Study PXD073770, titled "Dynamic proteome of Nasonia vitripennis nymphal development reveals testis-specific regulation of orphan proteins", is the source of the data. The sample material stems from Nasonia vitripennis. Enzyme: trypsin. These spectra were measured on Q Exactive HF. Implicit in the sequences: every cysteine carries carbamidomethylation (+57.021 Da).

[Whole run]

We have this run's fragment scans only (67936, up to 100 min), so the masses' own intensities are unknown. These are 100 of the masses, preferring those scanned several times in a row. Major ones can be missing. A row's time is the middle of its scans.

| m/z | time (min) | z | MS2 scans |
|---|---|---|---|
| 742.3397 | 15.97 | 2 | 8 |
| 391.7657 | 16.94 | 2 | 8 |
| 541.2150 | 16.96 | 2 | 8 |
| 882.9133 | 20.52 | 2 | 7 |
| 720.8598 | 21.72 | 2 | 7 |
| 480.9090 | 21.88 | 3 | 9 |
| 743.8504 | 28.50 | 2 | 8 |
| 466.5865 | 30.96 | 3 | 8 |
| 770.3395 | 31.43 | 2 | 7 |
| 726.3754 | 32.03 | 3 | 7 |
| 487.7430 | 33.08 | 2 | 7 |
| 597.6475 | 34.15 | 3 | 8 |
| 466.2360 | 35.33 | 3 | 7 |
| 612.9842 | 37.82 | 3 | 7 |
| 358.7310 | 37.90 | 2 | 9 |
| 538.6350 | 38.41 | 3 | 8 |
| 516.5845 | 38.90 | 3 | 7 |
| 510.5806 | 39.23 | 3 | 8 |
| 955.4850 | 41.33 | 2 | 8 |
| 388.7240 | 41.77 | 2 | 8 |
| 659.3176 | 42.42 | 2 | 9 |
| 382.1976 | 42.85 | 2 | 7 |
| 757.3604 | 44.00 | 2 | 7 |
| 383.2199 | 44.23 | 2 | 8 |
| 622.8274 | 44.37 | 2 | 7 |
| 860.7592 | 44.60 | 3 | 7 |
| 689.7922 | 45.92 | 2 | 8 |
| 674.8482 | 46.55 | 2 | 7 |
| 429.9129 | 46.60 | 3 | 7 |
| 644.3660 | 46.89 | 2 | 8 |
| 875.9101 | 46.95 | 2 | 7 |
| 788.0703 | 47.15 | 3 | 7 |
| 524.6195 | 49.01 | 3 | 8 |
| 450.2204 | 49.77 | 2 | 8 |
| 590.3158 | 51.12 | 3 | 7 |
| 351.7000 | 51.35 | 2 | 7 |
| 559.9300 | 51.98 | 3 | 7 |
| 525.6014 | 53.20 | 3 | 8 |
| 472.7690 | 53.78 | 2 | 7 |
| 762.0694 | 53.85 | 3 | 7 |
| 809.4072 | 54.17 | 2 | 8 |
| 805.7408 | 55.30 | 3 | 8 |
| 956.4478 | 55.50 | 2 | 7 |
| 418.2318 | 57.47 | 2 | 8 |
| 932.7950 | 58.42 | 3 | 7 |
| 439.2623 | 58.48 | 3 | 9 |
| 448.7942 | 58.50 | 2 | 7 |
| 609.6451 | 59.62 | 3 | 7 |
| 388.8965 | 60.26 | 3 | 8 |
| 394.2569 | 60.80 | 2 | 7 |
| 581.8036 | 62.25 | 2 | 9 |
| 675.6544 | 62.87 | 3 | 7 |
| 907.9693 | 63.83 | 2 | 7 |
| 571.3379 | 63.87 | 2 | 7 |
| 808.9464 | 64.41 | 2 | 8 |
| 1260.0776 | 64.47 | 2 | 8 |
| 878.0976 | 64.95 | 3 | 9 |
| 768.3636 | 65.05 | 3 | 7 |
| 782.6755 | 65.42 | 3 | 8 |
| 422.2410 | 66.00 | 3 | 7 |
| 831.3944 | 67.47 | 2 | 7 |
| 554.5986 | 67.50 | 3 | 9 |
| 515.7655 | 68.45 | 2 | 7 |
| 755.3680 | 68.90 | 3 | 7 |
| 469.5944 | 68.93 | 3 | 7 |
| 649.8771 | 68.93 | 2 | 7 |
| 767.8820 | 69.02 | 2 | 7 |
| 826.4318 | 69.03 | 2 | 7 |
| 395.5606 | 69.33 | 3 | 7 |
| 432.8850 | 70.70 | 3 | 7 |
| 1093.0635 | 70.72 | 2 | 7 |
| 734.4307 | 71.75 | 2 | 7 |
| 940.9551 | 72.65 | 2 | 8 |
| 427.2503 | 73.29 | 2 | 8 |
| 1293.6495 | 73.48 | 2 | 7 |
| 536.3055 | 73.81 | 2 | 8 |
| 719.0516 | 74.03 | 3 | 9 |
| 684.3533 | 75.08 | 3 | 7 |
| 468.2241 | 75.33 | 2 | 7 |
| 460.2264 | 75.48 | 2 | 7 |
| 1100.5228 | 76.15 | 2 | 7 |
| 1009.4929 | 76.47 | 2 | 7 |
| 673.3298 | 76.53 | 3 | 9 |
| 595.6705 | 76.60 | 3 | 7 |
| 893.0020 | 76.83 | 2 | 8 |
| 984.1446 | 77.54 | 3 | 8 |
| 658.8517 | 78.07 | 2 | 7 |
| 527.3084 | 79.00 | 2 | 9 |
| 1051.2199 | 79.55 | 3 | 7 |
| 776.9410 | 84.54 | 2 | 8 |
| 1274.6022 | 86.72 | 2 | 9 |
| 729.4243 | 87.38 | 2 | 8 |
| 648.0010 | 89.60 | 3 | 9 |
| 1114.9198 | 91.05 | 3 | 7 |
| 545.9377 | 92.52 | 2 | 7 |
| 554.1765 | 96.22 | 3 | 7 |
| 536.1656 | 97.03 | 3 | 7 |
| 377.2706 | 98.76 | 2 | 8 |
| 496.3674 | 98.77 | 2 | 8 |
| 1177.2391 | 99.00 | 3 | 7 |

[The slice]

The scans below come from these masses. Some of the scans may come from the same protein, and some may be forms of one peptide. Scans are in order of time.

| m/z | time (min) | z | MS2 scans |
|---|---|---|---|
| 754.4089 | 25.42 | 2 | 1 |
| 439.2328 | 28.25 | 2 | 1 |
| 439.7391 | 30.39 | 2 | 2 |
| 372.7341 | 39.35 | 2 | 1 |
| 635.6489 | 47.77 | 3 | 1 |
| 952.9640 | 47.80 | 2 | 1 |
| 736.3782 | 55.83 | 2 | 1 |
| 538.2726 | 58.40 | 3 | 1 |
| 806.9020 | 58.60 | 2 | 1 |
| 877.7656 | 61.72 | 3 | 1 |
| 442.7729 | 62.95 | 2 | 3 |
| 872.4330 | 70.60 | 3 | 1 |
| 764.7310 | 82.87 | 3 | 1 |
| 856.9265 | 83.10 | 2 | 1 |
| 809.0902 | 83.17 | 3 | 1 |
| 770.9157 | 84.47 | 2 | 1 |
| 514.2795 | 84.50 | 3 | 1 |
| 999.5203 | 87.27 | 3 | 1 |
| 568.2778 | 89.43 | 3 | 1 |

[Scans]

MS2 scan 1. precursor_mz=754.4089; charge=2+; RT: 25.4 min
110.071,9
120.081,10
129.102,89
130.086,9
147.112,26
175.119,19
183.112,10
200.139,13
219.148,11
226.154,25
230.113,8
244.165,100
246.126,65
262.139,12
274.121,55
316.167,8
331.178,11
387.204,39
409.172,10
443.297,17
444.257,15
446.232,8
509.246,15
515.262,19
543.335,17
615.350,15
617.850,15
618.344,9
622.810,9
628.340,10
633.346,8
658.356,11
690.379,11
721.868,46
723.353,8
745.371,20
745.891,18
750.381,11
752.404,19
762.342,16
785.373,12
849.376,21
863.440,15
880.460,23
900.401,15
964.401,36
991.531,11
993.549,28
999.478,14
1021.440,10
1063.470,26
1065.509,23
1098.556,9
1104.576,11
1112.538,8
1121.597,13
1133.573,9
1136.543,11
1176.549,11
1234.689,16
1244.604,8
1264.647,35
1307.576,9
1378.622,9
Explained peaks: imm(H) at 110.071, y1-H2O at 129.102, y1-NH3 at 130.086, y1 at 147.112, int. AK at 200.139, y2-H2O at 226.154, y2 at 244.165, a2 at 246.126, b2 at 274.121, b3 at 387.204, y4 at 443.297, b4 at 515.262, y6 at 615.350, y11^2+ at 617.850, b5 at 628.340, parent-NH3^2+ at 745.891, y7 at 752.404, y8-NH3 at 863.440, y8 at 880.460, y9 at 993.549, b9 at 1065.509, y10-NH3 at 1104.576, y10 at 1121.597, b10 at 1136.543, y11 at 1234.689, b11 at 1264.647
Peptide: CLLQIQHGDAKPK - 99%

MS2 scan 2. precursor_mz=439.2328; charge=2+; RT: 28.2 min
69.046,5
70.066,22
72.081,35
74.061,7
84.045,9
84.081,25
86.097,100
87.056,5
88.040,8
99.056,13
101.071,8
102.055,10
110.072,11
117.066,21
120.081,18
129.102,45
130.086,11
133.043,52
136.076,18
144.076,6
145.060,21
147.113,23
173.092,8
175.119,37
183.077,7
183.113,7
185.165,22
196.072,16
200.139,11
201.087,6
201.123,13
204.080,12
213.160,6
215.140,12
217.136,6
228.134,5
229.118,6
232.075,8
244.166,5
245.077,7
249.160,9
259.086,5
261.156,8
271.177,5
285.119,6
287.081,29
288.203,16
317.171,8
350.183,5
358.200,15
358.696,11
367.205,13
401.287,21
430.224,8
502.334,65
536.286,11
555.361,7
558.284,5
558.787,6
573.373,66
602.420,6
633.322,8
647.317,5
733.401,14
Explained peaks: imm(T) at 74.061, imm(L/I) at 86.097, a2 at 117.066, imm(C(cam)) at 133.043, b2 at 145.060, int. AT at 173.092, y1 at 175.119, int. CA-CO at 204.080, int. TL at 215.140, int. CA at 232.075, y2-NH3 at 271.177, b3-H2O at 287.081, y2 at 288.203, y6-H2O^2+ at 358.200, y6^2+ at 367.205, y3 at 401.287, parent-H2O^2+ at 430.224, y4 at 502.334, y5-H2O at 555.361, y5 at 573.373, y6 at 733.401
Peptide: GSCATLLR - 99%

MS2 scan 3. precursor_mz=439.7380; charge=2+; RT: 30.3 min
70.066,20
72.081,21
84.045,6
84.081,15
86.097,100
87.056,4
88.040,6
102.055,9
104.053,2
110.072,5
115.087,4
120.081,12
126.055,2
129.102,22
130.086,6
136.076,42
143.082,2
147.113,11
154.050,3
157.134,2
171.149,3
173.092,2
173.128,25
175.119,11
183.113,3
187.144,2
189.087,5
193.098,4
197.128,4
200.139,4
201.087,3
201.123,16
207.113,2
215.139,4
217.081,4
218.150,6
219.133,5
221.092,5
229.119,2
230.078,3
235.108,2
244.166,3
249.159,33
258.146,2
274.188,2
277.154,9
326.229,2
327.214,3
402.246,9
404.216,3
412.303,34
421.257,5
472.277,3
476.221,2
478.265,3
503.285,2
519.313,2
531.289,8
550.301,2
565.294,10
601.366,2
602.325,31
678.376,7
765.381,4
Explained peaks: imm(E-H2O) at 84.045, imm(L/I) at 86.097, imm(E) at 102.055, imm(Y) at 136.076, int. AE-CO at 173.092, y1 at 175.119, int. AE at 201.087, int. YA-CO at 207.113, int. YA at 235.108, a2 at 249.159, b2 at 277.154, y3-H2O at 327.214, y4 at 402.246, y5 at 531.289, y6 at 602.325, y7 at 765.381
Peptide: LYAEGGLR - 90%

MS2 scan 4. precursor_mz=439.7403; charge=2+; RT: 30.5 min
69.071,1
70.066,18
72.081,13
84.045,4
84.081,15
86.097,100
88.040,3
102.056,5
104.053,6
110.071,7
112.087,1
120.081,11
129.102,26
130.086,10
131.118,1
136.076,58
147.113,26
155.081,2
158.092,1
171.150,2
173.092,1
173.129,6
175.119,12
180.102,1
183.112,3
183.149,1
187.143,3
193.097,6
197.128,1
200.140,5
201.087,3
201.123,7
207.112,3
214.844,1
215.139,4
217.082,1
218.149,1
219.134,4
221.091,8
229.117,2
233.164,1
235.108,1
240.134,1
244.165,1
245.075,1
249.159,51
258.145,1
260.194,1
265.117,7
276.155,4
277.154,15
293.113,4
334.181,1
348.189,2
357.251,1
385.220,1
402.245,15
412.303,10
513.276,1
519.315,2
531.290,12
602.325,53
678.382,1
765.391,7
The same precursor as scan 3 and at about the same time. Shared peaks include that scan's b2, y1, y4, y5, y6 and y7.
Explained peaks: imm(E-H2O) at 84.045, imm(L/I) at 86.097, imm(E) at 102.056, imm(R-NH3) at 112.087, imm(Y) at 136.076, y1-NH3 at 158.092, int. AE-CO at 173.092, y1 at 175.119, int. AE at 201.087, int. YA-CO at 207.112, int. YA at 235.108, a2 at 249.159, b2 at 277.154, b3 at 348.189, y4-NH3 at 385.220, y4 at 402.245, y5-H2O at 513.276, y5 at 531.290, y6 at 602.325, y7 at 765.391
Peptide: LYAEGGLR - 98%

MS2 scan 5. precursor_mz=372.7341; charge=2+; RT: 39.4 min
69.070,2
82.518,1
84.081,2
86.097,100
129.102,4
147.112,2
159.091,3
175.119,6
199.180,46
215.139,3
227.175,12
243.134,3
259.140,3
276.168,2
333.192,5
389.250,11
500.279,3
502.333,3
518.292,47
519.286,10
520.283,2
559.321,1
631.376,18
Explained peaks: no assignments
Peptide: no confident match

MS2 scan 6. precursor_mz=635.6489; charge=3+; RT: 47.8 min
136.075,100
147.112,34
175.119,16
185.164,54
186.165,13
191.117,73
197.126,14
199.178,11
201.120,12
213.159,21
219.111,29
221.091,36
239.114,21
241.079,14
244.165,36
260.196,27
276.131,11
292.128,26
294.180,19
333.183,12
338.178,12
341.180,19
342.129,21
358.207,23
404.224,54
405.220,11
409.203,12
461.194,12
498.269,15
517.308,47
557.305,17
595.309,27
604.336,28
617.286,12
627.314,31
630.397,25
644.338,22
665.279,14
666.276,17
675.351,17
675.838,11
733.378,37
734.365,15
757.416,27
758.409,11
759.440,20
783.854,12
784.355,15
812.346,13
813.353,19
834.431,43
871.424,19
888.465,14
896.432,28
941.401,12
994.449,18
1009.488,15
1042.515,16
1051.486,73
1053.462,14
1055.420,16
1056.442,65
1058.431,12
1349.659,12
Explained peaks: imm(Y) at 136.075, y1 at 147.112, b2 at 221.091, y2 at 260.196, b3 at 292.128, int. PDK at 341.180, y11^2+ at 675.351, y6 at 733.378, y15^2+ at 871.424, b8 at 896.432, b9 at 1009.488
Peptide: YGAYTPDKIYTEQDIK - 99%

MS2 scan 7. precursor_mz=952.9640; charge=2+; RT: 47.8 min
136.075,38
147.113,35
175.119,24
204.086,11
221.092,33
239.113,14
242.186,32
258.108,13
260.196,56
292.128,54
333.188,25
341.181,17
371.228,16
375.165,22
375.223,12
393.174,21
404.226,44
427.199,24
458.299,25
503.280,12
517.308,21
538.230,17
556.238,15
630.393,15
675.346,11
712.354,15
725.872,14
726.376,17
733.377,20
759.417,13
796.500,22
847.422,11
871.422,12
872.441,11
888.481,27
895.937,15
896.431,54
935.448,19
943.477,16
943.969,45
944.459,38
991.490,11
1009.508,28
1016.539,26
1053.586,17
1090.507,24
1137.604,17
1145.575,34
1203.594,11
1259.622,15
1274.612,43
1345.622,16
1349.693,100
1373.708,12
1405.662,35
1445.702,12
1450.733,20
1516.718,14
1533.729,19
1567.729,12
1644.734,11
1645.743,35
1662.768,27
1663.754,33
Same neutral mass as scan 6, at another charge and at about the same time. The peaks in common include that scan's b3, b8, b9, y1, y2, y6, y11^2+ and y15^2+.
Explained peaks: imm(Y) at 136.075, y1 at 147.113, b2 at 221.092, y2-H2O at 242.186, int. EQ at 258.108, y2 at 260.196, b3 at 292.128, int. PDK at 341.181, y3 at 375.223, int. GAYT at 393.174, y4 at 503.280, b5-H2O at 538.230, b5 at 556.238, y11^2+ at 675.346, y12^2+ at 725.872, y12^2+ M+1 at 726.376, y6 at 733.377, y15^2+ at 871.422, b8 at 896.431, parent-H2O^2+ at 943.969, parent-NH3^2+ at 944.459, b9-H2O at 991.490, b9 at 1009.508, y9 at 1137.604, y11 at 1349.693, y12 at 1450.733, b14 at 1645.743
Peptide: YGAYTPDKIYTEQDIK - 99%

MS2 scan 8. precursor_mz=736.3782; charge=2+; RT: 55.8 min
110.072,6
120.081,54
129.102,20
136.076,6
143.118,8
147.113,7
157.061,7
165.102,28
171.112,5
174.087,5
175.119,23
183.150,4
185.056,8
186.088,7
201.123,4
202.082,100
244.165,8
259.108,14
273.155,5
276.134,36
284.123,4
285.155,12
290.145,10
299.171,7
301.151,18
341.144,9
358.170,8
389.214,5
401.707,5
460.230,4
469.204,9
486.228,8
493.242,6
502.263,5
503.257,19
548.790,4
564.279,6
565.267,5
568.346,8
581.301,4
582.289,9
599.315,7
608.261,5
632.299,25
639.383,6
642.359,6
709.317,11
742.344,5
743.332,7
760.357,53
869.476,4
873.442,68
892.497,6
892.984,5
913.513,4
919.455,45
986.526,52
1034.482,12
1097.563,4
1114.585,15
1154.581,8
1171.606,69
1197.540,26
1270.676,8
Explained peaks: a2 at 174.087, y1 at 175.119, b2-NH3 at 185.056, int. GQ at 186.088, b2 at 202.082, a3 at 273.155, b3-NH3 at 284.123, int. VGQ at 285.155, y2 at 290.145, int. GQL at 299.171, b3 at 301.151, b4-NH3 at 341.144, b4 at 358.170, y3 at 389.214, b5-NH3 at 469.204, b5 at 486.228, y4 at 503.257, y9-H2O^2+ at 548.790, b6-H2O at 581.301, b6-NH3 at 582.289, b6 at 599.315, y5 at 632.299, y6-H2O at 742.344, y6-NH3 at 743.332, y6 at 760.357, y7 at 873.442, y8 at 986.526, y9-NH3 at 1097.563, y9 at 1114.585, y10-NH3 at 1154.581, y10 at 1171.606, y11 at 1270.676
Peptide: SNVGQLLQENVDR - 99%
Looks chimeric with: FQYDPITDCSVK, charge 2, m/z 736.84; its peaks: y1 at 147.113, b2 at 276.134, y4 at 493.242, y6 at 709.317, y8 at 919.455, y9 at 1034.482, y10 at 1197.540

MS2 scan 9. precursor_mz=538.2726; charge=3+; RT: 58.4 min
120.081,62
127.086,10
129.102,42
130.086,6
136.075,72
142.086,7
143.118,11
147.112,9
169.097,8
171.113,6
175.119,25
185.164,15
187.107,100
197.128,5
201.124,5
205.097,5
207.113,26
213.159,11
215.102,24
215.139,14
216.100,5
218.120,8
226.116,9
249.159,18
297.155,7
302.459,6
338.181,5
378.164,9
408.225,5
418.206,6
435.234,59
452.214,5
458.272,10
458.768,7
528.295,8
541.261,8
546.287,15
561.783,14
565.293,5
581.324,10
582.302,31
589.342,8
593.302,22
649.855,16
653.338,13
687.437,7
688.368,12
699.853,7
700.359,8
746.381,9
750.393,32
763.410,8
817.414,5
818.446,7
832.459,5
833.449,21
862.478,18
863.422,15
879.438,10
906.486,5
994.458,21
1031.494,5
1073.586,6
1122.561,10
Explained peaks: imm(F) at 120.081, imm(Y) at 136.075, int. PA at 169.097, y1 at 175.119, a2 at 187.107, b2 at 215.102, y3^2+ at 218.120, y2 at 338.181, b3 at 378.164, y3-NH3 at 418.206, y3 at 435.234, y9^2+ at 561.783, y4 at 582.302, y5 at 653.338, y11^2+ at 699.853, y11^2+ M+1 at 700.359, y6 at 750.393, b7 at 863.422, y7 at 879.438, y8 at 994.458, b9 at 1031.494, y9 at 1122.561
Peptide: DVYIKDEPAFPYR - 99%

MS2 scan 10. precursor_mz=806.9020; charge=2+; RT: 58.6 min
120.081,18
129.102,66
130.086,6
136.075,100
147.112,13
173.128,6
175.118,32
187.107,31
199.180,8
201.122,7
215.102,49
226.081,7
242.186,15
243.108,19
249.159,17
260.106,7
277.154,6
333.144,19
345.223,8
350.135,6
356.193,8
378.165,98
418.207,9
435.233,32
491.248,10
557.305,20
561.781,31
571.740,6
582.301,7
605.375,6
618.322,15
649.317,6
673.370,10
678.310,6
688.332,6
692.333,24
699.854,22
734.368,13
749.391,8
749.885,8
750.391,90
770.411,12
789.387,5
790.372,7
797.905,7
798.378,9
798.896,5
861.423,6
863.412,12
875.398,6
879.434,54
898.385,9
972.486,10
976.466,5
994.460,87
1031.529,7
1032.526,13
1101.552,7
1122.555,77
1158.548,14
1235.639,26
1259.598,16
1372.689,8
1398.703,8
The same neutral mass as scan 9, at another charge and at about the same time. The peaks in common include that scan's y3, y4, y6, y7, y8, y9, y9^2+ and y11^2+.
Explained peaks: imm(F) at 120.081, imm(Y) at 136.075, y1 at 175.118, a2 at 187.107, b2 at 215.102, int. IK at 242.186, int. YI-CO at 249.159, int. YI at 277.154, b3 at 378.165, y3-NH3 at 418.207, y3 at 435.233, b4 at 491.248, y9^2+ at 561.781, y4 at 582.301, y10^2+ at 618.322, y11^2+ at 699.854, b6 at 734.368, y12^2+ at 749.391, y6 at 750.391, y7-H2O at 861.423, b7 at 863.412, y7 at 879.434, y8 at 994.460, y9 at 1122.555, y10 at 1235.639, y11 at 1398.703
Peptide: DVYIKDEPAFPYR - 99%

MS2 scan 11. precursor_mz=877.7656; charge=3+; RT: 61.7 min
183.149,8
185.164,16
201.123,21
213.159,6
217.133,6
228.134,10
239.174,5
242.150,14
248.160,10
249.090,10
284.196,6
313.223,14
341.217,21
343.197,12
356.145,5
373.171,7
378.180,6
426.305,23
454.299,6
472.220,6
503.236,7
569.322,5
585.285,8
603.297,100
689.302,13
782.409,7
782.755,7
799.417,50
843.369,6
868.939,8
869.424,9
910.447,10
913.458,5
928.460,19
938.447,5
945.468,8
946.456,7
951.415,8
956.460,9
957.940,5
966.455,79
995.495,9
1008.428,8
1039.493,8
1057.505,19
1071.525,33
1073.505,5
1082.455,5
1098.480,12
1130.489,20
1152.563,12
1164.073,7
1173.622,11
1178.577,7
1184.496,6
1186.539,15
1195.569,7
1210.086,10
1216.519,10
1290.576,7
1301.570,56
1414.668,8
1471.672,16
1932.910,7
Explained peaks: y2-NH3 at 201.123, b2 at 242.150, b3 at 343.197, y3 at 378.180, b4-H2O at 472.220, y17-NH3^2+ at 957.940, y17^2+ at 966.455, y19^2+ at 1071.525, y21^2+ at 1195.569
Peptide: LQTM(+15.99)PIPGPNERPLYAGTWDCAK - 60%
Looks chimeric with: LGLGIDEEEPVPEETK, charge 2, m/z 877.94; its peaks: y2 at 248.160, b3 at 284.196, b4 at 341.217, b5 at 454.299, y5 at 603.297, y7 at 799.417, y8 at 928.460, b9 at 956.460, y9 at 1057.505, y10 at 1186.539, y11 at 1301.570, y13 at 1471.672

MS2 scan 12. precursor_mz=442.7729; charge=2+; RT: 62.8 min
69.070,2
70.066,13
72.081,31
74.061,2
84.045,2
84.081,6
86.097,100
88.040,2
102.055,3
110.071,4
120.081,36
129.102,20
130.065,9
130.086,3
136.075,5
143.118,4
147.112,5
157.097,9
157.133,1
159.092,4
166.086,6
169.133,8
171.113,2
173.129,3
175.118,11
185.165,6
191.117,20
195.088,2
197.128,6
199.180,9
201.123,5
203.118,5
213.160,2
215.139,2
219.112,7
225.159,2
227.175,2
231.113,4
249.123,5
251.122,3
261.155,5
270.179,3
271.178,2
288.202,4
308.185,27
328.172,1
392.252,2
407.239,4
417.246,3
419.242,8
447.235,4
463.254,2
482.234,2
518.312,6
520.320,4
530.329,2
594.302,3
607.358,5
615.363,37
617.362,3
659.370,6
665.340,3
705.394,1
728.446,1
Explained peaks: imm(P) at 70.066, imm(V) at 72.081, imm(L/I) at 86.097, a2 at 129.102, b2 at 157.097, int. PV-CO at 169.133, y1 at 175.118, int. VI-CO at 185.165, int. PV at 197.128, int. VI at 213.160, int. VM at 231.113, b3 at 270.179, y2-NH3 at 271.178, y2 at 288.202, y5^2+ at 308.185, y3 at 419.242, y4 at 518.312, y5 at 615.363, y6 at 728.446
Peptide: GVIPVMLR - 99%
Looks chimeric with: HGIVIVSSILER, charge 3, m/z 441.60; its peaks: b2 at 195.088, b4 at 407.239, y3 at 417.246, b5 at 520.320, y4 at 530.329, y5 at 617.362

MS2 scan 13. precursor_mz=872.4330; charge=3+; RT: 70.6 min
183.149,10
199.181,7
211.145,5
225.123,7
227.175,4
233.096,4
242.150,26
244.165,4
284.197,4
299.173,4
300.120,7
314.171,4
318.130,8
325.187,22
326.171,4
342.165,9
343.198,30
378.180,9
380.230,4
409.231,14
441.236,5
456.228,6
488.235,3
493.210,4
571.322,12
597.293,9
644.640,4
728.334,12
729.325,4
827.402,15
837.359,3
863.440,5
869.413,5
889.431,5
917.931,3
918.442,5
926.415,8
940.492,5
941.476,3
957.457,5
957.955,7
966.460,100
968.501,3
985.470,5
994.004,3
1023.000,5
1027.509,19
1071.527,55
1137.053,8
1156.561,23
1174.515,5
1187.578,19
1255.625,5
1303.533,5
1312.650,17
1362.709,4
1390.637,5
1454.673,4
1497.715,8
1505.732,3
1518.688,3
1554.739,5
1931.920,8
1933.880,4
Explained peaks: int. PI-CO at 183.149, int. PI at 211.145, b2-NH3 at 225.123, int. TM at 233.096, b2 at 242.150, b3-H2O at 325.187, b3-NH3 at 326.171, b3 at 343.198, y3 at 378.180, b4-H2O at 456.228, y4 at 493.210, y7 at 837.359, y15^2+ at 889.431, y16^2+ at 917.931, y17-H2O^2+ at 957.457, y17-NH3^2+ at 957.955, y17^2+ at 966.460, y18^2+ at 1023.000, y19^2+ at 1071.527, y20^2+ at 1137.053, y21^2+ at 1187.578, y17 at 1931.920
Peptide: LQTMPIPGPNERPLYAGTWDCAK - 90%

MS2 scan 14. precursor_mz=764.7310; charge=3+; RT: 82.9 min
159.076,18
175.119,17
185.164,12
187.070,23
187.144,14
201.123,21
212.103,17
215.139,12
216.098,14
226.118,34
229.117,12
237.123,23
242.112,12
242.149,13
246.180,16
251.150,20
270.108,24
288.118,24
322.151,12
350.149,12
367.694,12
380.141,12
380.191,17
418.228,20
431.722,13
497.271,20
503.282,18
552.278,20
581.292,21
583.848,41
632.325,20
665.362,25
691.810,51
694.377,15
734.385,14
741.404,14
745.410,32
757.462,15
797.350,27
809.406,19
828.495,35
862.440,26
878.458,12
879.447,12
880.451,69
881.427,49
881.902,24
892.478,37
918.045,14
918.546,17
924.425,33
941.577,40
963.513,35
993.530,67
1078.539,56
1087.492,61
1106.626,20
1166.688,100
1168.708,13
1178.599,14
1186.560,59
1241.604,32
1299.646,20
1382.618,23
Explained peaks: b4^2+ at 226.118, y2 at 246.180, b7-H2O^2+ at 367.694, y4 at 418.228, b8-H2O^2+ at 431.722, b9^2+ at 497.271, b5 at 552.278, y5 at 581.292, b6 at 665.362, y6 at 694.377, b7-H2O at 734.385, y7 at 809.406, b8-H2O at 862.440, b8 at 880.451, y8 at 924.425, b9 at 993.530, y9 at 1087.492, b10 at 1106.626, y10 at 1186.560, y11 at 1299.646
Peptide: HALETLSQLIVYDDLYGDVK - 98%
Looks chimeric with: DATYDAFLEDLQK, charge 2, m/z 764.86; its peaks: b2 at 187.070, b3 at 288.118, y4 at 503.282, y5 at 632.325, y6 at 745.410, y7 at 892.478, y8 at 963.513, y9 at 1078.539, y10 at 1241.604, b12 at 1382.618

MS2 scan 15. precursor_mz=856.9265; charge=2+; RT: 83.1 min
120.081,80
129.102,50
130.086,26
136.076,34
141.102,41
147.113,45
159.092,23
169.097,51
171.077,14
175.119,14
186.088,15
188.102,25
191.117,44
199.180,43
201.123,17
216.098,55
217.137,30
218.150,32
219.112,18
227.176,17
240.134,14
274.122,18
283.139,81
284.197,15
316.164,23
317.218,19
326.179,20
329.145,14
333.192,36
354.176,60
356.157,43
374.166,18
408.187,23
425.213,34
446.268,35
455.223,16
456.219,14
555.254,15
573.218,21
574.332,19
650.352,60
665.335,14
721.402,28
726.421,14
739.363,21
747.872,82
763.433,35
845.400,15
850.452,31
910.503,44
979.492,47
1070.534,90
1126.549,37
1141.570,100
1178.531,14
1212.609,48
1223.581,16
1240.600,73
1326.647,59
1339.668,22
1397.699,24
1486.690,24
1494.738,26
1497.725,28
Explained peaks: imm(F) at 120.081, y1-H2O at 129.102, y1-NH3 at 130.086, int. PA-CO at 141.102, y1 at 147.113, int. PA at 169.097, int. AN at 186.088, a2 at 191.117, y2-NH3 at 201.123, y2 at 218.150, b2 at 219.112, int. PAN at 283.139, b3 at 316.164, y3 at 317.218, int. PANA at 354.176, int. PANAA at 425.213, b6-NH3 at 555.254, y6 at 650.352, y14-NH3^2+ at 739.363, y14^2+ at 747.872, y7 at 763.433, y8 at 910.503, y9 at 1070.534, y10 at 1141.570, y11 at 1212.609, y12 at 1326.647, y13 at 1397.699, y14 at 1494.738
Peptide: AFPANAACFLGFEVAK - 99%

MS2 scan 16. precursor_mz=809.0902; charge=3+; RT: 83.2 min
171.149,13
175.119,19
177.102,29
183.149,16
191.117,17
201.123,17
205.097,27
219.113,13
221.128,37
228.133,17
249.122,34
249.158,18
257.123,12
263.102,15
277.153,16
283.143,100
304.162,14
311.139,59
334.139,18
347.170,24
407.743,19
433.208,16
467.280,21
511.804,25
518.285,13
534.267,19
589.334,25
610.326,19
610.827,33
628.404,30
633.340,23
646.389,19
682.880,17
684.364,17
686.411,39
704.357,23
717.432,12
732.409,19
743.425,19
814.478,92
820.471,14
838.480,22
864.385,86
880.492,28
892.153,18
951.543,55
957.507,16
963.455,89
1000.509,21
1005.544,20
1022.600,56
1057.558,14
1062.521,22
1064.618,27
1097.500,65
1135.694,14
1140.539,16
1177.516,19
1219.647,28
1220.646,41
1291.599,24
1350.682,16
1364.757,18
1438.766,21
Explained peaks: a2 at 283.143, b2 at 311.139, y6 at 686.411, y8 at 880.492, y9 at 951.543, y20^2+ at 1000.509, y10 at 1064.618, y13 at 1438.766
Peptide: YFLSGGFGGVCTILAGHPLDTIK via the M+2 peak - 90%

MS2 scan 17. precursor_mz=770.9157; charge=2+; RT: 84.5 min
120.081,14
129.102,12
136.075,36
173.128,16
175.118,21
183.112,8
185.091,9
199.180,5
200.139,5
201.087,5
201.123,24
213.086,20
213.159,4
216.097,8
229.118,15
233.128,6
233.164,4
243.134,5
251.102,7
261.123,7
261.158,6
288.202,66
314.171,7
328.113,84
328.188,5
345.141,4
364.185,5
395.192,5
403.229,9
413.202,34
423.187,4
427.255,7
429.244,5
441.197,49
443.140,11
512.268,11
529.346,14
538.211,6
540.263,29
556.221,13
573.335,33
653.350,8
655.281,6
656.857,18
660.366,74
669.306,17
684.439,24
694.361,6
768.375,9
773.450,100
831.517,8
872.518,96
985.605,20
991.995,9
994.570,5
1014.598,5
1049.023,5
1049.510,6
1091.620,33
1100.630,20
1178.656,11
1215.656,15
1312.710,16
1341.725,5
Explained peaks: y1 at 175.118, int. DP-CO at 185.091, a2 at 201.123, int. DP at 213.086, int. IV at 213.159, b2 at 229.118, y2 at 288.202, int. DPD at 328.113, int. DIV at 328.188, y3 at 403.229, a4 at 413.202, b4-H2O at 423.187, b4 at 441.197, int. DPDD at 443.140, b5-H2O at 538.211, int. PDDIV at 540.263, b5 at 556.221, y5 at 573.335, int. PDDIVL at 653.350, y12^2+ at 656.857, y6 at 660.366, b6 at 669.306, b7 at 768.375, y7 at 773.450, y8 at 872.518, y9 at 985.605, y10 at 1100.630, y11 at 1215.656, y12 at 1312.710
Peptide: LDPDDIVLSGIDLR - 99%

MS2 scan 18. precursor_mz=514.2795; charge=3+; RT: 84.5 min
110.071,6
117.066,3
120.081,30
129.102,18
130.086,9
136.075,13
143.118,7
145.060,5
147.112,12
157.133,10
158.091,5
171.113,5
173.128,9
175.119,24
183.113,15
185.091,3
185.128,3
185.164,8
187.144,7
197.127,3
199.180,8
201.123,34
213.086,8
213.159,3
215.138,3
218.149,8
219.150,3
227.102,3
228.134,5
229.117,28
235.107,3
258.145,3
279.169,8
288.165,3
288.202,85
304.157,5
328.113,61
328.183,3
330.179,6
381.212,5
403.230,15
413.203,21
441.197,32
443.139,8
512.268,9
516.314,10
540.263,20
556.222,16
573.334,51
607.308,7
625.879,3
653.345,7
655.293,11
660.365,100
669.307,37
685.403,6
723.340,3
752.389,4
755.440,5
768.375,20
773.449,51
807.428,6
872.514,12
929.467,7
The same neutral mass as scan 17, at another charge and at about the same time. Recurring here: scan 17's b7, y1, y2, y3, y5, y6, y7 and y8.
Explained peaks: int. SG-CO at 117.066, int. GI-CO at 143.118, int. SG at 145.060, y1-NH3 at 158.091, int. GI at 171.113, y1 at 175.119, int. DP-CO at 185.091, int. IV-CO at 185.164, a2 at 201.123, int. DP at 213.086, int. IV at 213.159, b2 at 229.117, int. LSG at 258.145, y2 at 288.202, int. DPD at 328.113, int. DIV at 328.183, y3 at 403.230, a4 at 413.203, b4 at 441.197, int. DPDD at 443.139, y4 at 516.314, int. PDDIV at 540.263, b5 at 556.222, y5 at 573.334, int. PDDIVL at 653.345, y6 at 660.365, b6 at 669.307, y7-H2O at 755.440, b7 at 768.375, y7 at 773.449, y8 at 872.514
Peptide: LDPDDIVLSGIDLR - 99%

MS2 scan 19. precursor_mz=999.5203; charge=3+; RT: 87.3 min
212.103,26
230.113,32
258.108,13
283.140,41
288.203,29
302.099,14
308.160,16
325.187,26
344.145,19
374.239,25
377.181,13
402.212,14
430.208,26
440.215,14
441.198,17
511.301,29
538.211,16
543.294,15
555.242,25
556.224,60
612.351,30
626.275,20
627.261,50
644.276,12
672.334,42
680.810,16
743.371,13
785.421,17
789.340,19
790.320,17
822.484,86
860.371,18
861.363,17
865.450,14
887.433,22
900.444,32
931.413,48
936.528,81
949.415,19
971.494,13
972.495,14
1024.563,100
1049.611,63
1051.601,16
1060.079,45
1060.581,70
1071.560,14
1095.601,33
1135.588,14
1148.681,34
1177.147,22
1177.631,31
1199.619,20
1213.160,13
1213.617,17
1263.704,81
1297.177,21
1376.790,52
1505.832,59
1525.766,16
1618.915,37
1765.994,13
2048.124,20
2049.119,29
Explained peaks: b2-H2O at 212.103, b2 at 230.113, int. PAN at 283.140, int. DDA at 302.099, b3-H2O at 325.187, int. LDD at 344.145, y4 at 374.239, int. AYAA at 377.181, int. PANF at 430.208, b4-H2O at 440.215, b4-NH3 at 441.198, y5 at 511.301, int. PANFL at 543.294, b5-H2O at 555.242, b5-NH3 at 556.224, y6 at 612.351, b6-H2O at 626.275, b6-NH3 at 627.261, int. PANFLE at 672.334, b7-H2O at 789.340, b7-NH3 at 790.320, y8 at 822.484, b8-H2O at 860.371, b8-NH3 at 861.363, b9-H2O at 931.413, y9 at 936.528, y19^2+ at 1024.563, y10 at 1049.611, y20^2+ at 1060.079, y20^2+ M+1 at 1060.581, y21^2+ at 1095.601, y11 at 1148.681, y12 at 1263.704, y13 at 1376.790, y14 at 1505.832, y15 at 1618.915, y16 at 1765.994, y19 at 2048.124, y19 M+1 at 2049.119
Peptide: QTLDDAYAAPANFLEIDVINPITHGLGK - 99%

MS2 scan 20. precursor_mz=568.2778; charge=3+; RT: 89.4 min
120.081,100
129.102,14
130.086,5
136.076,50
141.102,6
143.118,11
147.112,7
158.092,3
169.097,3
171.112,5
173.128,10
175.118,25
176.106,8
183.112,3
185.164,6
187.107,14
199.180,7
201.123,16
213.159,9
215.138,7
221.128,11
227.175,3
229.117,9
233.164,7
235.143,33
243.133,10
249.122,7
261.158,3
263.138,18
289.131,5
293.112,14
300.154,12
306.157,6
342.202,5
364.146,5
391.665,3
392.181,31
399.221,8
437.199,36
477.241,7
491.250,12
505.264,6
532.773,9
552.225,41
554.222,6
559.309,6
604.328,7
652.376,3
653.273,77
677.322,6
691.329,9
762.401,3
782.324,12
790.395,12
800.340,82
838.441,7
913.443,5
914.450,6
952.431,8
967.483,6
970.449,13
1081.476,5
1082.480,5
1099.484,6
Explained peaks: imm(F) at 120.081, imm(Y) at 136.076, int. GI-CO at 143.118, y1-NH3 at 158.092, int. GI at 171.112, y1 at 175.118, int. VL-CO at 185.164, int. EV-CO at 201.123, int. VL at 213.159, int. LE-CO at 215.138, int. FT-CO at 221.128, int. EV at 229.117, int. IF-CO at 233.164, a2 at 235.143, int. LE at 243.133, int. FT at 249.122, int. IF at 261.158, b2 at 263.138, y2-NH3 at 289.131, int. YE at 293.112, int. LEG at 300.154, y2 at 306.157, int. EVL at 342.202, y6-H2O^2+ at 391.665, b3 at 392.181, int. VLEG at 399.221, y3 at 437.199, b4 at 491.250, int. YEVL at 505.264, y4 at 552.225, b5 at 604.328, y5 at 653.273, a7 at 762.401, y6-H2O at 782.324, b7 at 790.395, y6 at 800.340, y8-H2O at 952.431, y8 at 970.449, y9-H2O at 1081.476, y9-H2O M+1 at 1082.480, y9 at 1099.484
Peptide: VYEVLEGIFTDMMR - 99%

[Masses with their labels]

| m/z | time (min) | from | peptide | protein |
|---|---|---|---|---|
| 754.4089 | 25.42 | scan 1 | CLLQIQHGDAKPK | Congested-like trachea protein (A0A7M7HED5) |
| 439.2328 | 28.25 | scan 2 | GSCATLLR | Congested-like trachea protein (A0A7M7HED5) |
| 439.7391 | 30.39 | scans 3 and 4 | LYAEGGLR | Congested-like trachea protein (A0A7M7HED5) |
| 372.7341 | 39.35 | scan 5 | unknown | - |
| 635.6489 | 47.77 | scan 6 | YGAYTPDKIYTEQDIK | beta-N-acetylhexosaminidase (A0A7M7H8I5) |
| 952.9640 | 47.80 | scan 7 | YGAYTPDKIYTEQDIK | beta-N-acetylhexosaminidase (A0A7M7H8I5) |
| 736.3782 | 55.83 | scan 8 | SNVGQLLQENVDR | beta-N-acetylhexosaminidase (A0A7M7H8I5) |
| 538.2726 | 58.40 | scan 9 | DVYIKDEPAFPYR | beta-N-acetylhexosaminidase (A0A7M7H8I5) |
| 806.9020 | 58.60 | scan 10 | DVYIKDEPAFPYR | beta-N-acetylhexosaminidase (A0A7M7H8I5) |
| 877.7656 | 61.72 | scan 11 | LQTM(+15.99)PIPGPNERPLYAGTWDCAK (uncertain) | Congested-like trachea protein (A0A7M7HED5), if the peptide is right |
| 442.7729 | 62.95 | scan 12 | GVIPVMLR | Congested-like trachea protein (A0A7M7HED5) |
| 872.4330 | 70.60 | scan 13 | LQTMPIPGPNERPLYAGTWDCAK | Congested-like trachea protein (A0A7M7HED5) |
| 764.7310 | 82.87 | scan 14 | HALETLSQLIVYDDLYGDVK | beta-N-acetylhexosaminidase (A0A7M7H8I5) |
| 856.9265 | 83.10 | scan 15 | AFPANAACFLGFEVAK | Congested-like trachea protein (A0A7M7HED5) |
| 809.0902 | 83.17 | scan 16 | YFLSGGFGGVCTILAGHPLDTIK via the M+2 peak | Congested-like trachea protein (A0A7M7HED5) |
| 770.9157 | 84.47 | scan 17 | LDPDDIVLSGIDLR | beta-N-acetylhexosaminidase (A0A7M7H8I5) |
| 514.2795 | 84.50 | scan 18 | LDPDDIVLSGIDLR | beta-N-acetylhexosaminidase (A0A7M7H8I5) |
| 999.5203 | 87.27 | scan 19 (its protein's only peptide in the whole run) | QTLDDAYAAPANFLEIDVINPITHGLGK | Sorting nexin-3 (A0A7M7QNF5) (rests on one peptide) |
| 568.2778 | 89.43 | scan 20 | VYEVLEGIFTDMMR | beta-N-acetylhexosaminidase (A0A7M7H8I5) |

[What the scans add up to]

- Scans 1, 2, 3, 4, 12, 13, 15 and 16: 7 peptides of Congested-like trachea protein (100120698, A0A7M7HED5). These scans cover residues 10-32, 35-57, 133-145, 156-163, 168-175 and 262-285 of its 295 residues. Scan 11 may belong here too.
- Scans 6, 7, 8, 9, 10, 14, 17, 18 and 20: 6 peptides of beta-N-acetylhexosaminidase (A0A7M7H8I5). These scans cover residues 103-129, 198-217, 221-233, 287-302 and 364-377 of its 622 residues.